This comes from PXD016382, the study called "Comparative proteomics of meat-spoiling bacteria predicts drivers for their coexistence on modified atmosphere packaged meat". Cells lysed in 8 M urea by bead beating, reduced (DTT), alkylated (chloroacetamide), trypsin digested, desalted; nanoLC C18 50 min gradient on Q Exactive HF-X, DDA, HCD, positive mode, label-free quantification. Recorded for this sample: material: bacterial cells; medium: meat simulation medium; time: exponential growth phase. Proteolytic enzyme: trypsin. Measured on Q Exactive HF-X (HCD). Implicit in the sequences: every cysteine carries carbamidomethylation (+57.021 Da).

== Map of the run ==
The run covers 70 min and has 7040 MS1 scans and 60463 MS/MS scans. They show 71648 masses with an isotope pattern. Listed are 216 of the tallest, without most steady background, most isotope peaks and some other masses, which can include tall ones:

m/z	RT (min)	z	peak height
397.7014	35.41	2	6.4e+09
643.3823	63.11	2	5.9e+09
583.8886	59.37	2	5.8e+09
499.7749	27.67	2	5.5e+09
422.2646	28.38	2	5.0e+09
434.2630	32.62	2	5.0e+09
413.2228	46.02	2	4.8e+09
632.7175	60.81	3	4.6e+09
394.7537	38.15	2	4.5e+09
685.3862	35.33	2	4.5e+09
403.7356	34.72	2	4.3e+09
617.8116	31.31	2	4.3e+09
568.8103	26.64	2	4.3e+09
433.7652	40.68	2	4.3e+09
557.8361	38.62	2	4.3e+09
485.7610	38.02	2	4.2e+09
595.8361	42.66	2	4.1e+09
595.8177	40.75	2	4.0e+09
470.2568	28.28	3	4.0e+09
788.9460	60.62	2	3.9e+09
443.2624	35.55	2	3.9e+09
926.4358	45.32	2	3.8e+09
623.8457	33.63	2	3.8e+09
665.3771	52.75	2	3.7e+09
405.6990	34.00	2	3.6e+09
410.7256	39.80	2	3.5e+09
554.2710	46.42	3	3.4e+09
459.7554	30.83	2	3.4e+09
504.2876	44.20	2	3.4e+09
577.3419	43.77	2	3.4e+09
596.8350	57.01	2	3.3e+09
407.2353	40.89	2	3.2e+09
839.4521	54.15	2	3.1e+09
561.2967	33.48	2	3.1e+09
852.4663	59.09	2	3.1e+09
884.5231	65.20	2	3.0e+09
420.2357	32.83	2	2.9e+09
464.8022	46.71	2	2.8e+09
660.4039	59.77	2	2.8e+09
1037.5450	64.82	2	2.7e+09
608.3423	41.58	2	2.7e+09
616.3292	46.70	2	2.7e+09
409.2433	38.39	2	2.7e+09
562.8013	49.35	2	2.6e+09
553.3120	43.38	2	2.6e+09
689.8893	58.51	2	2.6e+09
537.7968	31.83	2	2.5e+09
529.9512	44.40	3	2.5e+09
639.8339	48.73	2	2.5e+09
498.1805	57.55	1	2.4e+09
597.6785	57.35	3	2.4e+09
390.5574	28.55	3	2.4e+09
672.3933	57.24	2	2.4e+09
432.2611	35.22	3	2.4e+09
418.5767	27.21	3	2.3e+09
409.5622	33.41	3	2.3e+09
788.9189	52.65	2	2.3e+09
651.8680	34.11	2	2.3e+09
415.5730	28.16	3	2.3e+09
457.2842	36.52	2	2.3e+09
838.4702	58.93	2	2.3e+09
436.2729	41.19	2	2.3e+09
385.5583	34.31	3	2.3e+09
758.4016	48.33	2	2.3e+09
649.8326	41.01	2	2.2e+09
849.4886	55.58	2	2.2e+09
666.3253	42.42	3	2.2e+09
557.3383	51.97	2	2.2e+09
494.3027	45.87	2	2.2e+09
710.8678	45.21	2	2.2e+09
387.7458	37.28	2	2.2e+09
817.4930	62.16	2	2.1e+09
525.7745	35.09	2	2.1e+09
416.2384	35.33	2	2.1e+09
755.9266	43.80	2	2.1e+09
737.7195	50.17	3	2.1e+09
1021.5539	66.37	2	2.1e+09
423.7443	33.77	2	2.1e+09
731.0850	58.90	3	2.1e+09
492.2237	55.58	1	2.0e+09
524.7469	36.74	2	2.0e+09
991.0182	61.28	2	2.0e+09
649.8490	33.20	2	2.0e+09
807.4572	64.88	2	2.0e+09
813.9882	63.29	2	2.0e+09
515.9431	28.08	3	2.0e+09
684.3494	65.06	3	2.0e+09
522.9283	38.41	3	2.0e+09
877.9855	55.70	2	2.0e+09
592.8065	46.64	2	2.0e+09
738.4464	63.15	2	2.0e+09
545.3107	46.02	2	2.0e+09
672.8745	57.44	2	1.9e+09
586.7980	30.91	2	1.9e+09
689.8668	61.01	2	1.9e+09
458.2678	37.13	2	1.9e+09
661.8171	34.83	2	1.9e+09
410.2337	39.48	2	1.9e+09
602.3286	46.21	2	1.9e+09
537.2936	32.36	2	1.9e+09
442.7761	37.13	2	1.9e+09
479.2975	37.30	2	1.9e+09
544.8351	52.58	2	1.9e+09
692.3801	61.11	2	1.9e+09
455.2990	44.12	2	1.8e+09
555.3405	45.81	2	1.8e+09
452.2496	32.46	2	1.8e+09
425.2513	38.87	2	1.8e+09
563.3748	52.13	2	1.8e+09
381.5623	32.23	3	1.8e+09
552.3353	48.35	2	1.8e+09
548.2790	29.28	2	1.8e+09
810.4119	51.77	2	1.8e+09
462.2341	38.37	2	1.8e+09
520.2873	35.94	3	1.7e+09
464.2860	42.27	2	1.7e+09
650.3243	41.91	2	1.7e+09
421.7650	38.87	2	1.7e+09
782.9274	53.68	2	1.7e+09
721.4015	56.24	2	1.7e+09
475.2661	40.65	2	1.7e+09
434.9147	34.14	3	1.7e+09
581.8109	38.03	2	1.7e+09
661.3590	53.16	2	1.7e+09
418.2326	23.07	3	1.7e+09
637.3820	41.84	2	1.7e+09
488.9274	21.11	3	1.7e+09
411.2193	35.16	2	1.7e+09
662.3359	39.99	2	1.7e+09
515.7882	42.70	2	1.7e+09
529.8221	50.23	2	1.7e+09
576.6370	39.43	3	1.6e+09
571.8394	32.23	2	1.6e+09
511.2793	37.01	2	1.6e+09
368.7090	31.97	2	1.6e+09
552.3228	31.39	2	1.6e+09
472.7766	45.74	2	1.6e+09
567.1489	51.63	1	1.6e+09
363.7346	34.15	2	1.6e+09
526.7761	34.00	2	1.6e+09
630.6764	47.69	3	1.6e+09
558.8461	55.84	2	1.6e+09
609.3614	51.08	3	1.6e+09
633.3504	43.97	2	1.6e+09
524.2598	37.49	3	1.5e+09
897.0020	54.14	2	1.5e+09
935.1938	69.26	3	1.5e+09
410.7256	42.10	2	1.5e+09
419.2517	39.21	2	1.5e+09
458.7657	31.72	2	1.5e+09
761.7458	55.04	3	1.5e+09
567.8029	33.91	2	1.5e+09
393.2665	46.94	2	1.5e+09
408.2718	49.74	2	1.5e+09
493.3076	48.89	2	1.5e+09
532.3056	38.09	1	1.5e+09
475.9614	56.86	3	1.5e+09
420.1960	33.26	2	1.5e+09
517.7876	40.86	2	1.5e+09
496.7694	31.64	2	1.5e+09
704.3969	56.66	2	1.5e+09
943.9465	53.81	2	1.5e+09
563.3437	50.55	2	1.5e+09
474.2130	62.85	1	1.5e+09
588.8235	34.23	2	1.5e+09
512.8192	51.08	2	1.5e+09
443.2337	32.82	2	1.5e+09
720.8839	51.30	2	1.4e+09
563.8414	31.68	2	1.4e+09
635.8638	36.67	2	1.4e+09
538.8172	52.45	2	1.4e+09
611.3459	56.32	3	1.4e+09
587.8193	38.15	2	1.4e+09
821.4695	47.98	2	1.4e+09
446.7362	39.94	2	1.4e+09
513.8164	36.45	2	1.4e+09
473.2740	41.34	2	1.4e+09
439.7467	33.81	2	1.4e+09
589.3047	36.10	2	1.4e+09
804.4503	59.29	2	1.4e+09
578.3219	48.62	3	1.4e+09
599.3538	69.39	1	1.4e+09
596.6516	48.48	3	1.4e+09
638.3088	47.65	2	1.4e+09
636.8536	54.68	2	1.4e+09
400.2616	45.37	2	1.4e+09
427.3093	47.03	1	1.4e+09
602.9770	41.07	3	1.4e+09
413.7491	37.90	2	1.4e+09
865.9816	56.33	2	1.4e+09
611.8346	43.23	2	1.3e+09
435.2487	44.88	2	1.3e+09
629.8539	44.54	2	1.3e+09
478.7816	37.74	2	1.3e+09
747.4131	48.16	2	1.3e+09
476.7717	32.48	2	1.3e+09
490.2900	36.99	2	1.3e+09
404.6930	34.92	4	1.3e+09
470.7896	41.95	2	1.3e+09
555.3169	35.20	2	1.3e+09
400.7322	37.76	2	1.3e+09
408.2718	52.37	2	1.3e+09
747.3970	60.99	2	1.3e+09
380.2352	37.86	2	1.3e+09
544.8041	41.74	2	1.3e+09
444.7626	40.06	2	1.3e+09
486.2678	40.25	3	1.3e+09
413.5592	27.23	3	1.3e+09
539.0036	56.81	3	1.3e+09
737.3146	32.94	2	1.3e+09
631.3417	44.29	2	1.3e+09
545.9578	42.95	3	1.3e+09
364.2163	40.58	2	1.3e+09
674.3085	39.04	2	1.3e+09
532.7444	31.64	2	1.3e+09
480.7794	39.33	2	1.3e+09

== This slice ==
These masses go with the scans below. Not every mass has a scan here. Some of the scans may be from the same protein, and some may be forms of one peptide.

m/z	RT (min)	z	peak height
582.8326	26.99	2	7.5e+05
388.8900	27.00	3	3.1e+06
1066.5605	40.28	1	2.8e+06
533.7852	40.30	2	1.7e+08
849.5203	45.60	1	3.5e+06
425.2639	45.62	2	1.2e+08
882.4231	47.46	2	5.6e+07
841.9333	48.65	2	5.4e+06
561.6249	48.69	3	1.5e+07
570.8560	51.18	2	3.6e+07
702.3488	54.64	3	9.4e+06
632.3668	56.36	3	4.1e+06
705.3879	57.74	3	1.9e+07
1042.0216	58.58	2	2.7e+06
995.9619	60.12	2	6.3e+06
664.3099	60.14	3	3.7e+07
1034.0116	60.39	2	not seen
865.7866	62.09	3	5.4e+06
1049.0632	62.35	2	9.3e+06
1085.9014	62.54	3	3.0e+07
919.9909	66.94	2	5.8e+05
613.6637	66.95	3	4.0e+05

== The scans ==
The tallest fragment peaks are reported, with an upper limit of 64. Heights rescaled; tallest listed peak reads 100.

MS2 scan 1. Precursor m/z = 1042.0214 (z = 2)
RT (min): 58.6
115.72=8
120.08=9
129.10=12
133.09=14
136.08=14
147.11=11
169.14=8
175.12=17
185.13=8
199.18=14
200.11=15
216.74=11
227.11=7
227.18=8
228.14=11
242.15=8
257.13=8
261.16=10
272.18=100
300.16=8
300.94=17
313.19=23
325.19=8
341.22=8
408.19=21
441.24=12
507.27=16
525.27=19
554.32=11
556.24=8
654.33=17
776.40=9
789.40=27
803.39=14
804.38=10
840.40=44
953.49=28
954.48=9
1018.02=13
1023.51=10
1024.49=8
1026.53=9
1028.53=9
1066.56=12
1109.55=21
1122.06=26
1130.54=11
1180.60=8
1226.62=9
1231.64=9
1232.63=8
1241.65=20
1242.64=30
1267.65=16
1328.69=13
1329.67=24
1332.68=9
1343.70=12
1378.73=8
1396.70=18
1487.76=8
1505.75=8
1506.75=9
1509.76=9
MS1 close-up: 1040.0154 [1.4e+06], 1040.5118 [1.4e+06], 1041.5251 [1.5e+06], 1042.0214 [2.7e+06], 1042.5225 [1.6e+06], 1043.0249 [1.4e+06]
Candidate: AQGTSEIESNIIGEFVM[Oxidation]NK
Posterior probability: 0.99
From: Transcriptional repressor NrdR (nrdR, A0A1D2JZX9)
Assignments:
- 120.08: Imm-F
- 129.10: y1-H2O
- 147.11: y1
- 200.11: b2
- 257.13: b3
- 261.16: y2
- 300.16: internal IGE
- 341.22: internal NII
- 408.19: y3
- 507.27: y4
- 525.27: y9-NH3++
- 556.24: b6-H2O
- 654.33: y5
- 776.40: y7-CH4SO
- 840.40: y7
- 953.49: y8
- 1066.56: y9
- 1130.54: b11
- 1180.60: y10
- 1226.62: b12-NH3
- 1267.65: y11
- 1396.70: y12
- 1509.76: y13

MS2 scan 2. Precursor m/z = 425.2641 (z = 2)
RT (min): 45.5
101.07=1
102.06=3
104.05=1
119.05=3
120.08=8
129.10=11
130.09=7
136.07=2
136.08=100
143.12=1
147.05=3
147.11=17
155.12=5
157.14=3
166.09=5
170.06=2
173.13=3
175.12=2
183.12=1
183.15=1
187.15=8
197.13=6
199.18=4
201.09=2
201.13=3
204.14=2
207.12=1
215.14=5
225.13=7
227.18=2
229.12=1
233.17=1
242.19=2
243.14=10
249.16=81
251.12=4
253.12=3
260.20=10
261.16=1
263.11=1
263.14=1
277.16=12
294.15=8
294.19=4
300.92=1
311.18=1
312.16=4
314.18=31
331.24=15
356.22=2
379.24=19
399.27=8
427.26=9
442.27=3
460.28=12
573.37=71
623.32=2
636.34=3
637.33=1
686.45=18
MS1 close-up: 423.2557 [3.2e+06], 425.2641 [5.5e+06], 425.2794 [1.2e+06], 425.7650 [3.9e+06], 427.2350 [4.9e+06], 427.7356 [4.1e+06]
Candidate: YILEAIK
Posterior probability: 0.90
Other candidates: YILEALK (prob. 0.05)
From: Glycerol-3-phosphate cytidylyltransferase (tagD, A0A1D2L505)
Assignments (best match):
- 102.06: Imm-E
- 129.10: y1-H2O
- 130.09: y1-NH3
- 136.08: Imm-Y
- 147.11: y1
- 199.18: internal IL-CO
- 201.09: internal EA
- 215.14: internal LE-CO
- 225.13: internal LE-H2O
- 227.18: internal IL
- 242.19: y2-H2O
- 243.14: internal LE
- 249.16: a2
- 260.20: y2
- 277.16: b2
- 314.18: internal LEA
- 331.24: y3
- 356.22: internal ILE
- 427.26: internal ILEA
- 442.27: y4-H2O
- 460.28: y4
- 573.37: y5
- 686.45: y6

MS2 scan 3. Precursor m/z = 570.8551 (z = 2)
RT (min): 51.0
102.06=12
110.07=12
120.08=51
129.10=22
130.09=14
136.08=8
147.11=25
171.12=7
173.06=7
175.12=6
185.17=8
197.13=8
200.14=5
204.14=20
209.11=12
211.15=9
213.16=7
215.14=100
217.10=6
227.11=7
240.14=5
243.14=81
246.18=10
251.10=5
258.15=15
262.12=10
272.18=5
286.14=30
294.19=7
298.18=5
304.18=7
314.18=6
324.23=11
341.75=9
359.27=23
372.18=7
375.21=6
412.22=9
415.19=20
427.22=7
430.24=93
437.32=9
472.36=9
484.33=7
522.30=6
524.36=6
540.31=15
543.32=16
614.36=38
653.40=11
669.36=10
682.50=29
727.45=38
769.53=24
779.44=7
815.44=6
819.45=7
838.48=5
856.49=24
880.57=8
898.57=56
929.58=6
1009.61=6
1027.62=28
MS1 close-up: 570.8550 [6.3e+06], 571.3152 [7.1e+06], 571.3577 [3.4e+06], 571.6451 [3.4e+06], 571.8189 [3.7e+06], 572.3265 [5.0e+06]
Candidate: IEESPLIIVK
Posterior probability: 0.99
From: Transcriptional repressor NrdR (nrdR, A0A1D2JZX9)
Assignments:
- 102.06: Imm-E
- 129.10: y1-H2O
- 130.09: y1-NH3
- 147.11: y1
- 185.17: internal IV-CO
- 211.15: internal PL
- 213.16: internal IV
- 215.14: a2
- 243.14: b2
- 246.18: y2
- 298.18: internal SPL
- 324.23: internal PLI
- 341.75: y6++
- 359.27: y3
- 372.18: b3
- 437.32: internal PLII
- 472.36: y4
- 669.36: b6
- 682.50: y6
- 769.53: y7
- 880.57: y8-H2O
- 898.57: y8
- 1009.61: y9-H2O
- 1027.62: y9
Probably co-isolated: DGLEIALPEGK, charge 2, m/z 571.32; its peaks: b2 173.06, y2 204.14, b3 286.14, b4 415.19, y4 430.24, y5 543.32, y6 614.36, y7 727.45, y8 856.49

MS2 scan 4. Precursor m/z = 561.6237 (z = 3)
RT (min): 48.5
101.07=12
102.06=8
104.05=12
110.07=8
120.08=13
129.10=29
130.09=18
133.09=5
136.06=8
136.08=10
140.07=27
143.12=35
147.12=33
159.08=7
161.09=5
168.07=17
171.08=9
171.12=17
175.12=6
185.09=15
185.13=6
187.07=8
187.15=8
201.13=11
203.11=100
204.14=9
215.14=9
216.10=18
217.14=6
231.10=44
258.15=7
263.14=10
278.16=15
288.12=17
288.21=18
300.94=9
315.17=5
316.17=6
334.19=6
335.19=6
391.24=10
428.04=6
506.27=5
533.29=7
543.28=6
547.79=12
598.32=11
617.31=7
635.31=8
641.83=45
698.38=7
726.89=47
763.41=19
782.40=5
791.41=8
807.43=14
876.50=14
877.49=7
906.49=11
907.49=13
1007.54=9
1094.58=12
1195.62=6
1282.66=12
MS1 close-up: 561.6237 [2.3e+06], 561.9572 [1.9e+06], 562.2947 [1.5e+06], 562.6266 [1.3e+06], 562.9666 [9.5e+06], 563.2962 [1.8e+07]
Candidate: TEGISTSMIKEDLMK
Posterior probability: 0.99
From: Glycerol-3-phosphate cytidylyltransferase (tagD, A0A1D2L505)
Assignments:
- 102.06: Imm-E
- 104.05: Imm-M
- 129.10: y1-H2O
- 130.09: y1-NH3
- 143.12: internal GI-CO
- 147.12: y1
- 159.08: internal EG-CO
- 171.12: internal GI
- 187.07: internal EG
- 201.13: internal IS
- 203.11: a2
- 231.10: b2
- 258.15: internal KE
- 278.16: y2
- 288.12: b3
- 391.24: y3
- 506.27: y4
- 547.79: y9++
- 598.32: y10++
- 617.31: y5-H2O
- 635.31: y5
- 641.83: y11++
- 698.38: y12++
- 726.89: y13++
- 763.41: y6
- 782.40: y14-H2O++
- 791.41: y14++
- 876.50: y7
- 1007.54: y8
- 1094.58: y9
- 1195.62: y10
- 1282.66: y11

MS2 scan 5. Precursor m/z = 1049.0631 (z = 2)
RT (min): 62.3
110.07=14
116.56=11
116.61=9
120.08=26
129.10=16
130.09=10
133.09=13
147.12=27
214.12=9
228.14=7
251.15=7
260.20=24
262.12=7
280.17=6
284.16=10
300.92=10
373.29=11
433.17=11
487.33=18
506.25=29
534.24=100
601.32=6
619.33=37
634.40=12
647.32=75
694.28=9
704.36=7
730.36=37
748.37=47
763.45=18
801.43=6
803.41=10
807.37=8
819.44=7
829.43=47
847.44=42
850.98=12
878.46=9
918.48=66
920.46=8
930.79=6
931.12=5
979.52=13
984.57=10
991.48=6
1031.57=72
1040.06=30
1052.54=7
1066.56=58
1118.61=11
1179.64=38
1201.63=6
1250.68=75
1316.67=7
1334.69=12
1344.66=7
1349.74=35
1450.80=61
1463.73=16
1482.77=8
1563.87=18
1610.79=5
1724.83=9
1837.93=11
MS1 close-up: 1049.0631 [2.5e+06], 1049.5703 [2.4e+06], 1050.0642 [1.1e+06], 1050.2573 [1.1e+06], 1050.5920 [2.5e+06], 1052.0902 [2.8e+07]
Candidate: [Gln->pyro-Glu]-QLGDHLTVAISTDEFNLIK
Posterior probability: 0.99
From: Glycerol-3-phosphate cytidylyltransferase (tagD, A0A1D2L505)
Assignments:
- 110.07: Imm-H
- 120.08: Imm-F
- 129.10: y1-H2O
- 130.09: y1-NH3
- 147.12: y1
- 228.14: internal NL
- 251.15: internal HL
- 260.20: y2
- 262.12: internal FN
- 373.29: y3
- 433.17: internal STDE
- 487.33: y4
- 506.25: a5
- 534.24: b5
- 601.32: b12-H2O++
- 619.33: a6
- 634.40: y5
- 647.32: b6
- 730.36: b7-H2O
- 748.37: b7
- 763.45: y6
- 829.43: b8-H2O
- 847.44: b8
- 850.98: y15++
- 918.48: b9
- 979.52: y8
- 1031.57: b10
- 1040.06: p-H2O++
- 1066.56: y9
- 1118.61: b11
- 1179.64: y10
- 1201.63: b12-H2O
- 1250.68: y11
- 1316.67: b13-H2O
- 1334.69: b13
- 1349.74: y12
- 1450.80: y13
- 1463.73: b14
- 1563.87: y14
- 1610.79: b15
- 1724.83: b16
- 1837.93: b17

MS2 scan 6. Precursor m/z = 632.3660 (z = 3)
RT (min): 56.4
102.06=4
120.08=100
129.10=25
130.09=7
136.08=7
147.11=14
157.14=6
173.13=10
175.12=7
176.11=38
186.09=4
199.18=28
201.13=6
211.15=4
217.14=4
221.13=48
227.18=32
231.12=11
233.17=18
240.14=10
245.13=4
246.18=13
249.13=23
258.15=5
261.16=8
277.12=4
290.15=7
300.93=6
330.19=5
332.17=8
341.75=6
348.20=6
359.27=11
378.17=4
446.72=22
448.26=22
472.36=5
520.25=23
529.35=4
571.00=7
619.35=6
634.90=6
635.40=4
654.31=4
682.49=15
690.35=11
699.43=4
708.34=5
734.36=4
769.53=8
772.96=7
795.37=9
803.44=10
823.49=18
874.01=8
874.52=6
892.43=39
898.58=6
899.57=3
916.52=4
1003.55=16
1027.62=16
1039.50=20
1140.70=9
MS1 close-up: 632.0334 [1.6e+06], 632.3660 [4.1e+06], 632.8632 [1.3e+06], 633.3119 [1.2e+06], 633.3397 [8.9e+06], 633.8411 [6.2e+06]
Candidate: FTTFEKIEESPLIIVK as its M+1 isotope
Posterior probability: 0.99
From: Transcriptional repressor NrdR (nrdR, A0A1D2JZX9)
Assignments:
- 102.06: Imm-E
- 120.08: Imm-F
- 129.10: y1-H2O
- 130.09: y1-NH3
- 147.11: y1
- 199.18: internal LI-CO
- 211.15: internal PL
- 221.13: a2
- 227.18: internal LI
- 231.12: b2-H2O
- 240.14: internal EK-H2O
- 246.18: y2
- 249.13: b2
- 258.15: internal EK
- 277.12: internal FE
- 332.17: b3-H2O
- 341.75: y6++
- 359.27: y3
- 378.17: internal TFE
- 472.36: y4
- 634.90: y11++
- 682.49: y6
- 699.43: y12++
- 769.53: y7
- 772.96: y13++
- 823.49: y14++
- 874.01: y15++
- 898.58: y8
- 1027.62: y9
- 1140.70: y10

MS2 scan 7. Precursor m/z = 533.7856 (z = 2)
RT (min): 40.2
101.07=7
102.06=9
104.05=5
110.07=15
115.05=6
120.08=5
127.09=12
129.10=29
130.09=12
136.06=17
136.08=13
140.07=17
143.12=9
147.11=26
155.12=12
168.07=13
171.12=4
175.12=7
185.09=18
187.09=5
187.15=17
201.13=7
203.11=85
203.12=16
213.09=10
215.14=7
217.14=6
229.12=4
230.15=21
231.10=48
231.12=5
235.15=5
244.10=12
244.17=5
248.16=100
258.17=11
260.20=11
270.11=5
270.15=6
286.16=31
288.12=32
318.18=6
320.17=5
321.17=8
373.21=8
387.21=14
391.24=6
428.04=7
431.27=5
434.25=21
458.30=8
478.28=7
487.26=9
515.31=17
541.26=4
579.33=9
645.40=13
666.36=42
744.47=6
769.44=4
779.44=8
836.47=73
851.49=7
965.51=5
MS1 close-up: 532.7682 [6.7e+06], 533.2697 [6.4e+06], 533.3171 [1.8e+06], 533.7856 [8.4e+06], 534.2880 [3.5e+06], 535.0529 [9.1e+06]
Relative to scan 4, the neutral mass is about 616.29 Da lighter. Shared peaks include that scan's b2, b3 and y1. Shifted by that mass: scan 4's y7 to 260.20 (y2 here), y8 to 391.24 (y3 here), y9 to 478.28 (y4 here), y10 to 579.33 (y5 here), y11 to 666.36 (y6 here).
Candidate: TEGISTSMIK
Posterior probability: 0.99
From: Glycerol-3-phosphate cytidylyltransferase (tagD, A0A1D2L505)
Assignments:
- 102.06: Imm-E
- 104.05: Imm-M
- 129.10: y1-H2O
- 130.09: y1-NH3
- 147.11: y1
- 203.11: a2
- 213.09: b2-H2O
- 231.10: b2
- 260.20: y2
- 270.11: b3-H2O
- 288.12: b3
- 391.24: y3
- 478.28: y4
- 579.33: y5
- 666.36: y6
- 779.44: y7
- 836.47: y8
- 965.51: y9

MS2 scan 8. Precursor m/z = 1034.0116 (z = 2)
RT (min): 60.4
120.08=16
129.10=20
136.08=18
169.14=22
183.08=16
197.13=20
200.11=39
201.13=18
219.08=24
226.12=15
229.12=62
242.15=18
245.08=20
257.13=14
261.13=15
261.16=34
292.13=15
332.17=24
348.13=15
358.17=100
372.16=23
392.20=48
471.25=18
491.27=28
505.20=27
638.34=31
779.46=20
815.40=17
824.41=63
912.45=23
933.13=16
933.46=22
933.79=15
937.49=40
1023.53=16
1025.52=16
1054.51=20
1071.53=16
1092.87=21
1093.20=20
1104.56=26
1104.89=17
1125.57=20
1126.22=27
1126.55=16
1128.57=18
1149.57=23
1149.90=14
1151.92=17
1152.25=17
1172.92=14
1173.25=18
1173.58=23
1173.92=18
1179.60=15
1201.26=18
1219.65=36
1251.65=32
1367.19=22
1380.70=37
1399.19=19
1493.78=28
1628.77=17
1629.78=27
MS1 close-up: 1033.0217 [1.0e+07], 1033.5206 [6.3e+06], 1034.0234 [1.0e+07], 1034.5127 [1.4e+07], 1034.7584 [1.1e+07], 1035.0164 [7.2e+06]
Compared with scan 1, the neutral mass is about 16.02 Da lighter. The peaks in common include scan 1's b2, b3 and y2. Shifted by that mass: that scan's y11 to 1251.65, y12 to 1380.70.
Candidate: AQGTSEIESNIIGEFVMNK
Posterior probability: 0.90
From: Transcriptional repressor NrdR (nrdR, A0A1D2JZX9)
Assignments:
- 120.08: Imm-F
- 129.10: y1-H2O
- 183.08: b2-NH3
- 200.11: b2
- 257.13: b3
- 261.16: y2
- 392.20: y3
- 491.27: y4
- 638.34: y5
- 824.41: y7
- 937.49: y8
- 1251.65: y11
- 1380.70: y12
- 1493.78: y13

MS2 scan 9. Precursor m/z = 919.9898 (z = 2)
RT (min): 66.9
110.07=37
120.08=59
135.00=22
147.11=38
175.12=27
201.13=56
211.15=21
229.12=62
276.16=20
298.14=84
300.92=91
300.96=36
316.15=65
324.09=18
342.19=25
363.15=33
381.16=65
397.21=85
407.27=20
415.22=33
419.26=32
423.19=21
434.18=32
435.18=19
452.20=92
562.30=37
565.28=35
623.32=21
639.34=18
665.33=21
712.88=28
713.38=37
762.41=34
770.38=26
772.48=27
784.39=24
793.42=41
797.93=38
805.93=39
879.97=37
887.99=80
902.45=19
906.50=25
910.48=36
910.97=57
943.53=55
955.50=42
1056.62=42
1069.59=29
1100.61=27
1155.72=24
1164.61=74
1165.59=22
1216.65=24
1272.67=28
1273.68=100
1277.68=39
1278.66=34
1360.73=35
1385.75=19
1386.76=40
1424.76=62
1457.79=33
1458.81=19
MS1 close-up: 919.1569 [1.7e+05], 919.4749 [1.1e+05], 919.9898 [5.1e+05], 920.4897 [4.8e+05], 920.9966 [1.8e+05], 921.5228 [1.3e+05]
Candidate: DLSVFIEELKEIM[Oxidation]EK
Posterior probability: 0.99
From: Transcriptional repressor NrdR (nrdR, A0A1D2JZX9)
Assignments:
- 120.08: Imm-F
- 147.11: y1
- 201.13: a2
- 229.12: b2
- 276.16: y2
- 298.14: b3-H2O
- 316.15: b3
- 397.21: b4-H2O
- 415.22: b4
- 423.19: y3
- 562.30: b5
- 639.34: y10++
- 665.33: y5
- 712.88: y11++
- 713.38: y11++ 13C
- 762.41: y12++
- 793.42: y6
- 805.93: y13++
- 887.99: p-CH4SO++
- 906.50: y7
- 910.97: p-H2O++
- 1164.61: y9
- 1277.68: y10
- 1424.76: y11

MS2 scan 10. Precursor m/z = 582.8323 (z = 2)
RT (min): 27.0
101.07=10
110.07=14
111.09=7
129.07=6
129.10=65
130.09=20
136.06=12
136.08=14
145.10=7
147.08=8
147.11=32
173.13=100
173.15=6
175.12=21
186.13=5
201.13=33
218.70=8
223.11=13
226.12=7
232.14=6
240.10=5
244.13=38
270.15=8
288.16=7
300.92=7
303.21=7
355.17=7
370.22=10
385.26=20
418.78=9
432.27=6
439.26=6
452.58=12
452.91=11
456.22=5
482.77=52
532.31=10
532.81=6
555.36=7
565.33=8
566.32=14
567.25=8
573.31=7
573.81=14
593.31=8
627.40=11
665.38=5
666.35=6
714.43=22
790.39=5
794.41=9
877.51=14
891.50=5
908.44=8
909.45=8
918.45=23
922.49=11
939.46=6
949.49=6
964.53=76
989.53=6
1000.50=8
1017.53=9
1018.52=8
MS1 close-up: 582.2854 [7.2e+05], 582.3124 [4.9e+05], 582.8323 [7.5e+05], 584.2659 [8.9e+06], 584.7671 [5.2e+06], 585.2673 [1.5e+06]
Candidate: TVSYSNKPIR
Posterior probability: 0.99
From: Putative factor of the oxidative stress response (yoaZ, A0A2X0PYV0)
Assignments:
- 136.08: Imm-Y
- 173.13: a2
- 175.12: y1
- 201.13: b2
- 270.15: b3-H2O
- 288.16: b3
- 385.26: y3
- 439.26: y7++
- 482.77: y8++
- 627.40: y5
- 714.43: y6
- 877.51: y7
- 964.53: y8

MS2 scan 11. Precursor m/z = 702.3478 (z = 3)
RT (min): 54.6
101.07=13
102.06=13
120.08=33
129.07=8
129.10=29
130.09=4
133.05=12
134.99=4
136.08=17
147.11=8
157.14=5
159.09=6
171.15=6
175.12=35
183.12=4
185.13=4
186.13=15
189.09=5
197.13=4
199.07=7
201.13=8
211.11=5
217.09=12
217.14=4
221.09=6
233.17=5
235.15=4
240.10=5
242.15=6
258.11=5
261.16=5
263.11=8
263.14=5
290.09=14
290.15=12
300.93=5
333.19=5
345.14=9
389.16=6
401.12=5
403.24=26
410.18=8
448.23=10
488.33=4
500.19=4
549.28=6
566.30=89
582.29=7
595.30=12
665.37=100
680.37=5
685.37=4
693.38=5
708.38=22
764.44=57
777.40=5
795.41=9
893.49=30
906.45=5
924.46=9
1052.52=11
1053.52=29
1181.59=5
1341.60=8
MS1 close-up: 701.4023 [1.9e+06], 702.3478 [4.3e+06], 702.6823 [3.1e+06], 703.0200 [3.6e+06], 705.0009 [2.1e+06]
Candidate: GKFDFLSEQCEVVYLDR
Posterior probability: 0.99
From: Glycerol-3-phosphate cytidylyltransferase (tagD, A0A1D2L505)
Assignments:
- 101.07: Imm-Q
- 102.06: Imm-E
- 120.08: Imm-F
- 133.05: Imm-C(cam)
- 136.08: Imm-Y
- 175.12: y1
- 183.12: internal LS-H2O
- 186.13: b2
- 189.09: internal SE-CO
- 199.07: internal SE-H2O
- 201.13: internal LS
- 217.09: internal SE
- 233.17: internal FL-CO
- 235.15: internal VY-CO
- 240.10: internal EQ-H2O
- 258.11: internal EQ
- 261.16: internal FL
- 263.11: internal FD
- 263.14: internal VY
- 290.09: internal CE
- 290.15: y2
- 345.14: internal SEQ
- 389.16: internal CEV
- 403.24: y3
- 410.18: internal FDF
- 448.23: b4
- 549.28: y4-NH3
- 566.30: y4
- 582.29: y9-H2O++
- 595.30: b5
- 665.37: y5
- 708.38: b6
- 764.44: y6
- 777.40: b7-H2O
- 795.41: b7
- 893.49: y7
- 906.45: b8-H2O
- 924.46: b8
- 1052.52: b9
- 1053.52: y8
- 1181.59: y9
- 1341.60: b11

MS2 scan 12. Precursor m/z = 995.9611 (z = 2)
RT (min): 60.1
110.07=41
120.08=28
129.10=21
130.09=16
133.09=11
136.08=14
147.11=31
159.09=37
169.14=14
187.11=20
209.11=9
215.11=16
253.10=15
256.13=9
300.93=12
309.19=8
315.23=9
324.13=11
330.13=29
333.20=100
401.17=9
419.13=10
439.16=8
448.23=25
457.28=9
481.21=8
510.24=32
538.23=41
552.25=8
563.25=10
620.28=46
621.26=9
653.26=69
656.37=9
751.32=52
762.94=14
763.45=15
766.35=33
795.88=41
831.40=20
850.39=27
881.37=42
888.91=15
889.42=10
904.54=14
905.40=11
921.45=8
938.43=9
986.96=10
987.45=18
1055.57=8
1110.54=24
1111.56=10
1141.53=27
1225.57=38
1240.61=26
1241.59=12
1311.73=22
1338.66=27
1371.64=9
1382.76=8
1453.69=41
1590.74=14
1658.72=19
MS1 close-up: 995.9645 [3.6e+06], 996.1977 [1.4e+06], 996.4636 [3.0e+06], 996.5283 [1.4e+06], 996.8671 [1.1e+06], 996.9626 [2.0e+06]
Candidate: DVDAHDIDIFVMGDDWK
Posterior probability: 0.99
From: Glycerol-3-phosphate cytidylyltransferase (tagD, A0A1D2L505)
Assignments:
- 110.07: Imm-H
- 120.08: Imm-F
- 129.10: y1-H2O
- 130.09: y1-NH3
- 147.11: y1
- 159.09: Imm-W
- 187.11: a2
- 209.11: internal AH
- 215.11: b2
- 253.10: internal HD
- 324.13: internal DAH
- 330.13: b3
- 333.20: y2
- 401.17: b4
- 419.13: internal MGDD
- 439.16: internal DAHD
- 448.23: y3
- 481.21: internal HDID
- 510.24: a5
- 538.23: b5
- 563.25: y4
- 620.28: y5
- 653.26: b6
- 751.32: y6
- 766.35: b7
- 795.88: y13++
- 831.40: y14++
- 850.39: y7
- 881.37: b8
- 888.91: y15++
- 986.96: p-H2O++
- 987.45: p-NH3++
- 1110.54: y9
- 1141.53: b10
- 1225.57: y10
- 1240.61: b11
- 1338.66: y11
- 1371.64: b12
- 1453.69: y12
- 1590.74: y13
- 1658.72: b15

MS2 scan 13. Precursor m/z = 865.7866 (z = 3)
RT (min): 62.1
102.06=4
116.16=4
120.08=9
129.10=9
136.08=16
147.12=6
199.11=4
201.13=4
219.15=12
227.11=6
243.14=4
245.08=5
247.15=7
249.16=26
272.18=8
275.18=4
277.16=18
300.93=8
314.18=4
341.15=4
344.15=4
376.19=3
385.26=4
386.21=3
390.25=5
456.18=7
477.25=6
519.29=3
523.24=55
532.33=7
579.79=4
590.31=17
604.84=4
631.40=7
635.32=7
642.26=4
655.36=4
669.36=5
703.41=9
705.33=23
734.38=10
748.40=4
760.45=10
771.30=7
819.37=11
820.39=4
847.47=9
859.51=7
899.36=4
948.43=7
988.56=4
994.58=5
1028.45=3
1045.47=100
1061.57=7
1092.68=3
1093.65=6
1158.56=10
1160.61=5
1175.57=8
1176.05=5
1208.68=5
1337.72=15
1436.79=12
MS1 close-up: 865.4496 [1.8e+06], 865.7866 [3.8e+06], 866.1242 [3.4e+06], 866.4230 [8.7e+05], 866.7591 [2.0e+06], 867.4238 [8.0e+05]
Candidate: YILEAIKYVDEVIPENDWEQK as its M+1 isotope
Posterior probability: 0.99
From: Glycerol-3-phosphate cytidylyltransferase (tagD, A0A1D2L505)
Assignments:
- 102.06: Imm-E
- 129.10: y1-H2O
- 136.08: Imm-Y
- 147.12: y1
- 199.11: internal PE-CO
- 227.11: internal PE
- 243.14: internal LE
- 245.08: internal DE
- 249.16: a2
- 275.18: y2
- 277.16: b2
- 314.18: internal LEA
- 341.15: internal PEN
- 344.15: internal VDE
- 386.21: y3-H2O
- 390.25: b3
- 456.18: internal PEND
- 519.29: b4
- 523.24: y8++
- 579.79: y9++
- 604.84: b10++
- 642.26: internal PENDW
- 669.36: b11++
- 703.41: b6
- 705.33: y5
- 771.30: internal PENDWE
- 819.37: y6
- 994.58: b8
- 1028.45: y8-NH3
- 1045.47: y8
- 1093.65: b9
- 1158.56: y9
- 1208.68: b10
- 1337.72: b11
- 1436.79: b12

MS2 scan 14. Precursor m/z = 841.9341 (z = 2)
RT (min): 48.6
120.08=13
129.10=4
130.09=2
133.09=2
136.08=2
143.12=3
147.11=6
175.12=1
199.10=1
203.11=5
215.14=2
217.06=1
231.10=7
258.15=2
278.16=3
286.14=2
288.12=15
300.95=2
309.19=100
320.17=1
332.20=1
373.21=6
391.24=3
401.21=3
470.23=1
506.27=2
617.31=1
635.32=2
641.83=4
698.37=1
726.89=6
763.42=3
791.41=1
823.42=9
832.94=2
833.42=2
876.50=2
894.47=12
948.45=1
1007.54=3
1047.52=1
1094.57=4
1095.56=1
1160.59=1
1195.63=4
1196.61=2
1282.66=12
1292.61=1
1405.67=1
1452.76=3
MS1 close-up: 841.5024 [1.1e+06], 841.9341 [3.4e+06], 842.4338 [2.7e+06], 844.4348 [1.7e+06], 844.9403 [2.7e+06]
Same neutral mass as scan 4, at another charge and at about the same time. The peaks in common include scan 4's y8, y9, y10, y11, y11++, y12++, y13++ and y14++.
Candidate: TEGISTSMIKEDLMK
Posterior probability: 0.99
From: Glycerol-3-phosphate cytidylyltransferase (tagD, A0A1D2L505)
Assignments:
- 129.10: y1-H2O
- 130.09: y1-NH3
- 147.11: y1
- 203.11: a2
- 231.10: b2
- 258.15: internal GIS
- 278.16: y2
- 288.12: b3
- 373.21: a4
- 391.24: y3
- 401.21: b4
- 470.23: b5-H2O
- 506.27: y4
- 617.31: y5-H2O
- 635.32: y5
- 641.83: y11++
- 698.37: y12++
- 726.89: y13++
- 763.42: y6
- 791.41: y14++
- 832.94: p-H2O++
- 833.42: p-NH3++
- 876.50: y7
- 1007.54: y8
- 1094.57: y9
- 1195.63: y10
- 1282.66: y11
- 1292.61: b12
- 1452.76: y13

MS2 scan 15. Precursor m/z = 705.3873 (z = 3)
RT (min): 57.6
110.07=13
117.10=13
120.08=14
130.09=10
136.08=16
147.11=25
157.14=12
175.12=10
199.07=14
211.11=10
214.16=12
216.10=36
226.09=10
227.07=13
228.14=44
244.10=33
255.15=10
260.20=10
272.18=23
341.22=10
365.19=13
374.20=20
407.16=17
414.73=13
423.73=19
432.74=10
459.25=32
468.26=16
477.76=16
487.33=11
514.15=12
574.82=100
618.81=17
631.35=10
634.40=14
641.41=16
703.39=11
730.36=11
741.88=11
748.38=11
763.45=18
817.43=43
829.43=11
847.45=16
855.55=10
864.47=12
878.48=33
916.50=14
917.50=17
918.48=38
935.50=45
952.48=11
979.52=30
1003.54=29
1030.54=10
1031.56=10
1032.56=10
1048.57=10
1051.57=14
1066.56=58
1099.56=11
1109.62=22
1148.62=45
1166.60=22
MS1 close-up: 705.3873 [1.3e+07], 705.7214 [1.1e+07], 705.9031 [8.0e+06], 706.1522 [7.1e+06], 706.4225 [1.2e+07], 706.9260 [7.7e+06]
Compared with scan 5, this peptide measures about 17.03 Da heavier. Shared peaks include that scan's y1, y2, y4, y5, y6, y8 and y9. Moved by the same mass: scan 5's b8 to 864.47, b9 to 935.50.
Candidate: QLGDHLTVAISTDEFNLIK
Posterior probability: 0.99
From: Glycerol-3-phosphate cytidylyltransferase (tagD, A0A1D2L505)
Assignments:
- 110.07: Imm-H
- 120.08: Imm-F
- 130.09: y1-NH3
- 147.11: y1
- 214.16: a2
- 228.14: internal NL
- 260.20: y2
- 341.22: internal NLI
- 374.20: b7-H2O++
- 423.73: b8-H2O++
- 432.74: b8++
- 459.25: b9-H2O++
- 468.26: b9++
- 487.33: y4
- 634.40: y5
- 748.38: b7-NH3
- 763.45: y6
- 847.45: b8-NH3
- 864.47: b8
- 878.48: y7
- 917.50: b9-H2O
- 918.48: b9-NH3
- 935.50: b9
- 979.52: y8
- 1031.56: b10-NH3
- 1032.56: b10-NH3 13C
- 1066.56: y9
Probably co-isolated: NEYSVWEDLVR, charge 2, m/z 705.35; its peaks: y1 175.12, b2 244.10, b3 407.16, y5 631.35, y6 817.43, y7 916.50, y8 1003.54, y9 1166.60

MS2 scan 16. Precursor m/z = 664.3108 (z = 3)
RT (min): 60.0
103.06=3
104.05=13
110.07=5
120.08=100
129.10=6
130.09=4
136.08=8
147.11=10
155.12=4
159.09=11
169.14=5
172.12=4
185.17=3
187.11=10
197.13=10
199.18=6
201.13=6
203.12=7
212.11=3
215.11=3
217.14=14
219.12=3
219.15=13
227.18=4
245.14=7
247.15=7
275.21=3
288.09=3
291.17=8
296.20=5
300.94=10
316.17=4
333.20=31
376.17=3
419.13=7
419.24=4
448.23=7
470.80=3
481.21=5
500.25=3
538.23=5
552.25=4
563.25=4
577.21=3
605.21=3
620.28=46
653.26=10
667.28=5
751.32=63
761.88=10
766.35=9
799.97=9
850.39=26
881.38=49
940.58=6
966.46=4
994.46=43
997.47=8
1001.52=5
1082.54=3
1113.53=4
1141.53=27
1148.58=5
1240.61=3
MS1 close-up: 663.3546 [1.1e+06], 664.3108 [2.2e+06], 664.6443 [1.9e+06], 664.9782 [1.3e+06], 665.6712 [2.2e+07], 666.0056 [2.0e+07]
The same neutral mass as scan 12, in a different charge state and at about the same time. The peaks in common include that scan's b11, y1, y2, y3, y4, y5, y6 and y7.
Candidate: DVDAHDIDIFVMGDDWK
Posterior probability: 0.99
From: Glycerol-3-phosphate cytidylyltransferase (tagD, A0A1D2L505)
Assignments:
- 104.05: Imm-M
- 110.07: Imm-H
- 120.08: Imm-F
- 129.10: y1-H2O
- 130.09: y1-NH3
- 147.11: y1
- 159.09: Imm-W
- 187.11: a2
- 215.11: b2
- 219.15: internal FV-CO
- 247.15: internal FV
- 288.09: internal GDD
- 316.17: y2-NH3
- 333.20: y2
- 376.17: y6++
- 419.13: internal MGDD
- 448.23: y3
- 481.21: internal HDID
- 538.23: b5
- 563.25: y4
- 620.28: y5
- 653.26: b6
- 751.32: y6
- 766.35: b7
- 850.39: y7
- 881.38: b8
- 966.46: a9
- 994.46: b9
- 997.47: y8
- 1141.53: b10
- 1240.61: b11

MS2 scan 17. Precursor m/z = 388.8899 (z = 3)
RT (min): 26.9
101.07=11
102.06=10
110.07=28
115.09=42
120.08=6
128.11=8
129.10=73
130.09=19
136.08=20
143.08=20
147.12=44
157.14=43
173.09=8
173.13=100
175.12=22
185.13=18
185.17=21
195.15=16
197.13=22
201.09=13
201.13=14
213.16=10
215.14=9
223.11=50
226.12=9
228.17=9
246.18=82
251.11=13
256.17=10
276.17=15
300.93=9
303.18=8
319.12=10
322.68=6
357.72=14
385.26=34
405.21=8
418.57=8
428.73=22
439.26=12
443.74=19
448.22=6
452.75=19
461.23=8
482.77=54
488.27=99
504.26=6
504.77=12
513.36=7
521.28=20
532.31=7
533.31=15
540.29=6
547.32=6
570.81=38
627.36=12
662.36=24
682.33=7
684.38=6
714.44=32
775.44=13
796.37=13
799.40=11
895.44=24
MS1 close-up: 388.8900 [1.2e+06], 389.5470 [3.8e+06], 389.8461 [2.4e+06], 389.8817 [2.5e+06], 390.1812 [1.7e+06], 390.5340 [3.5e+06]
The same neutral mass as scan 10, in a different charge state and at about the same time. Recurring here: that scan's b2, y1, y3, y6, y7++ and y8++.
Candidate: TVSYSNKPIR
Posterior probability: 0.99
From: Putative factor of the oxidative stress response (yoaZ, A0A2X0PYV0)
Assignments:
- 136.08: Imm-Y
- 173.13: a2
- 175.12: y1
- 201.13: b2
- 357.72: y6++
- 385.26: y3
- 439.26: y7++
- 482.77: y8++
- 513.36: y4
- 532.31: y9++
- 714.44: y6

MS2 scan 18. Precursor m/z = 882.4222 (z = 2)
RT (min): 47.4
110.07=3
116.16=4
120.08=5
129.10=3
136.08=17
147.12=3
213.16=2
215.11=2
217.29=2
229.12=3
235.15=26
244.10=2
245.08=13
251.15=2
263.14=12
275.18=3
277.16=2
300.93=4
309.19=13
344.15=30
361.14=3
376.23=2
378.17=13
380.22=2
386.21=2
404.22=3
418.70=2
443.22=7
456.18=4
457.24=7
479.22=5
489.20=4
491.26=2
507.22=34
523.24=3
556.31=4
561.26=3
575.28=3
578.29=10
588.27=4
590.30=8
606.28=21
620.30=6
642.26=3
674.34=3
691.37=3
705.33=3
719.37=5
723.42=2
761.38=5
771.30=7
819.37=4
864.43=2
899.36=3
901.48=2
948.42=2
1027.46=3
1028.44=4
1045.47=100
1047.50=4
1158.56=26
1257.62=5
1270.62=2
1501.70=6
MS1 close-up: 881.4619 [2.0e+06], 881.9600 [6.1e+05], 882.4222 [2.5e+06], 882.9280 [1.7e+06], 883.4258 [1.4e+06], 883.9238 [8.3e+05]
Candidate: YVDEVIPENDWEQK
Posterior probability: 0.99
From: Glycerol-3-phosphate cytidylyltransferase (tagD, A0A1D2L505)
Assignments:
- 129.10: y1-H2O
- 136.08: Imm-Y
- 147.12: y1
- 213.16: internal VI
- 215.11: internal VD
- 229.12: internal EV
- 235.15: a2
- 244.10: internal EN
- 245.08: internal DE
- 263.14: b2
- 275.18: y2
- 344.15: internal VDE
- 378.17: b3
- 386.21: y3-H2O
- 404.22: y3
- 443.22: internal VDEV
- 456.18: internal PEND
- 457.24: internal DEVI
- 479.22: a4
- 489.20: b4-H2O
- 507.22: b4
- 523.24: y8++
- 578.29: a5
- 588.27: b5-H2O
- 590.30: y4
- 606.28: b5
- 642.26: internal PENDW
- 691.37: a6
- 705.33: y5
- 719.37: b6
- 771.30: internal PENDWE
- 819.37: y6
- 948.42: y7
- 1027.46: y8-H2O
- 1028.44: y8-NH3
- 1045.47: y8
- 1158.56: y9
- 1257.62: y10
- 1501.70: y12

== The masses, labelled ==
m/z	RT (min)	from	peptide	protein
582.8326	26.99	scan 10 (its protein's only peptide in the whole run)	TVSYSNKPIR	yoaZ (rests on one peptide)
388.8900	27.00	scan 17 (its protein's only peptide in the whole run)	TVSYSNKPIR	yoaZ (rests on one peptide)
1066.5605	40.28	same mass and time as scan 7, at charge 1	TEGISTSMIK	tagD
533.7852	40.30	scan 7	TEGISTSMIK	tagD
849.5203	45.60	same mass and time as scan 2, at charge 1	YILEAIK	tagD
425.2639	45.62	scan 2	YILEAIK	tagD
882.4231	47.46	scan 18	YVDEVIPENDWEQK	tagD
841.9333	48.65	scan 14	TEGISTSMIKEDLMK	tagD
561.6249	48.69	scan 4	TEGISTSMIKEDLMK	tagD
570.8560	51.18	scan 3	IEESPLIIVK	nrdR
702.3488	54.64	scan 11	GKFDFLSEQCEVVYLDR	tagD
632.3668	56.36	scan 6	FTTFEKIEESPLIIVK as its M+1 isotope	nrdR
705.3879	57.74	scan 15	QLGDHLTVAISTDEFNLIK	tagD
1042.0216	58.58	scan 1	AQGTSEIESNIIGEFVM[Oxidation]NK	nrdR
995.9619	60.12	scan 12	DVDAHDIDIFVMGDDWK	tagD
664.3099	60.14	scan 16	DVDAHDIDIFVMGDDWK	tagD
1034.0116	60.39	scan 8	AQGTSEIESNIIGEFVMNK	nrdR
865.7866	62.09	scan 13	YILEAIKYVDEVIPENDWEQK as its M+1 isotope	tagD
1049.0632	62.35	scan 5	[Gln->pyro-Glu]-QLGDHLTVAISTDEFNLIK	tagD
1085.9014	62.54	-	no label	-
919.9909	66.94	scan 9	DLSVFIEELKEIM[Oxidation]EK	nrdR
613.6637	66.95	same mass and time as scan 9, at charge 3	DLSVFIEELKEIM[Oxidation]EK	nrdR

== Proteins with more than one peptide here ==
- Scans 1, 3, 6, 8 and 9: 4 peptides of Transcriptional repressor NrdR (nrdR, A0A1D2JZX9). These scans cover residues 38-53, 97-115 and 136-150 of its 152 residues.
- Scans 2, 4, 5, 7, 11, 12, 13, 14, 15, 16 and 18: 8 peptides of Glycerol-3-phosphate cytidylyltransferase (tagD, A0A1D2L505). These scans cover residues 26-44, 57-77 and 80-128 of its 128 residues.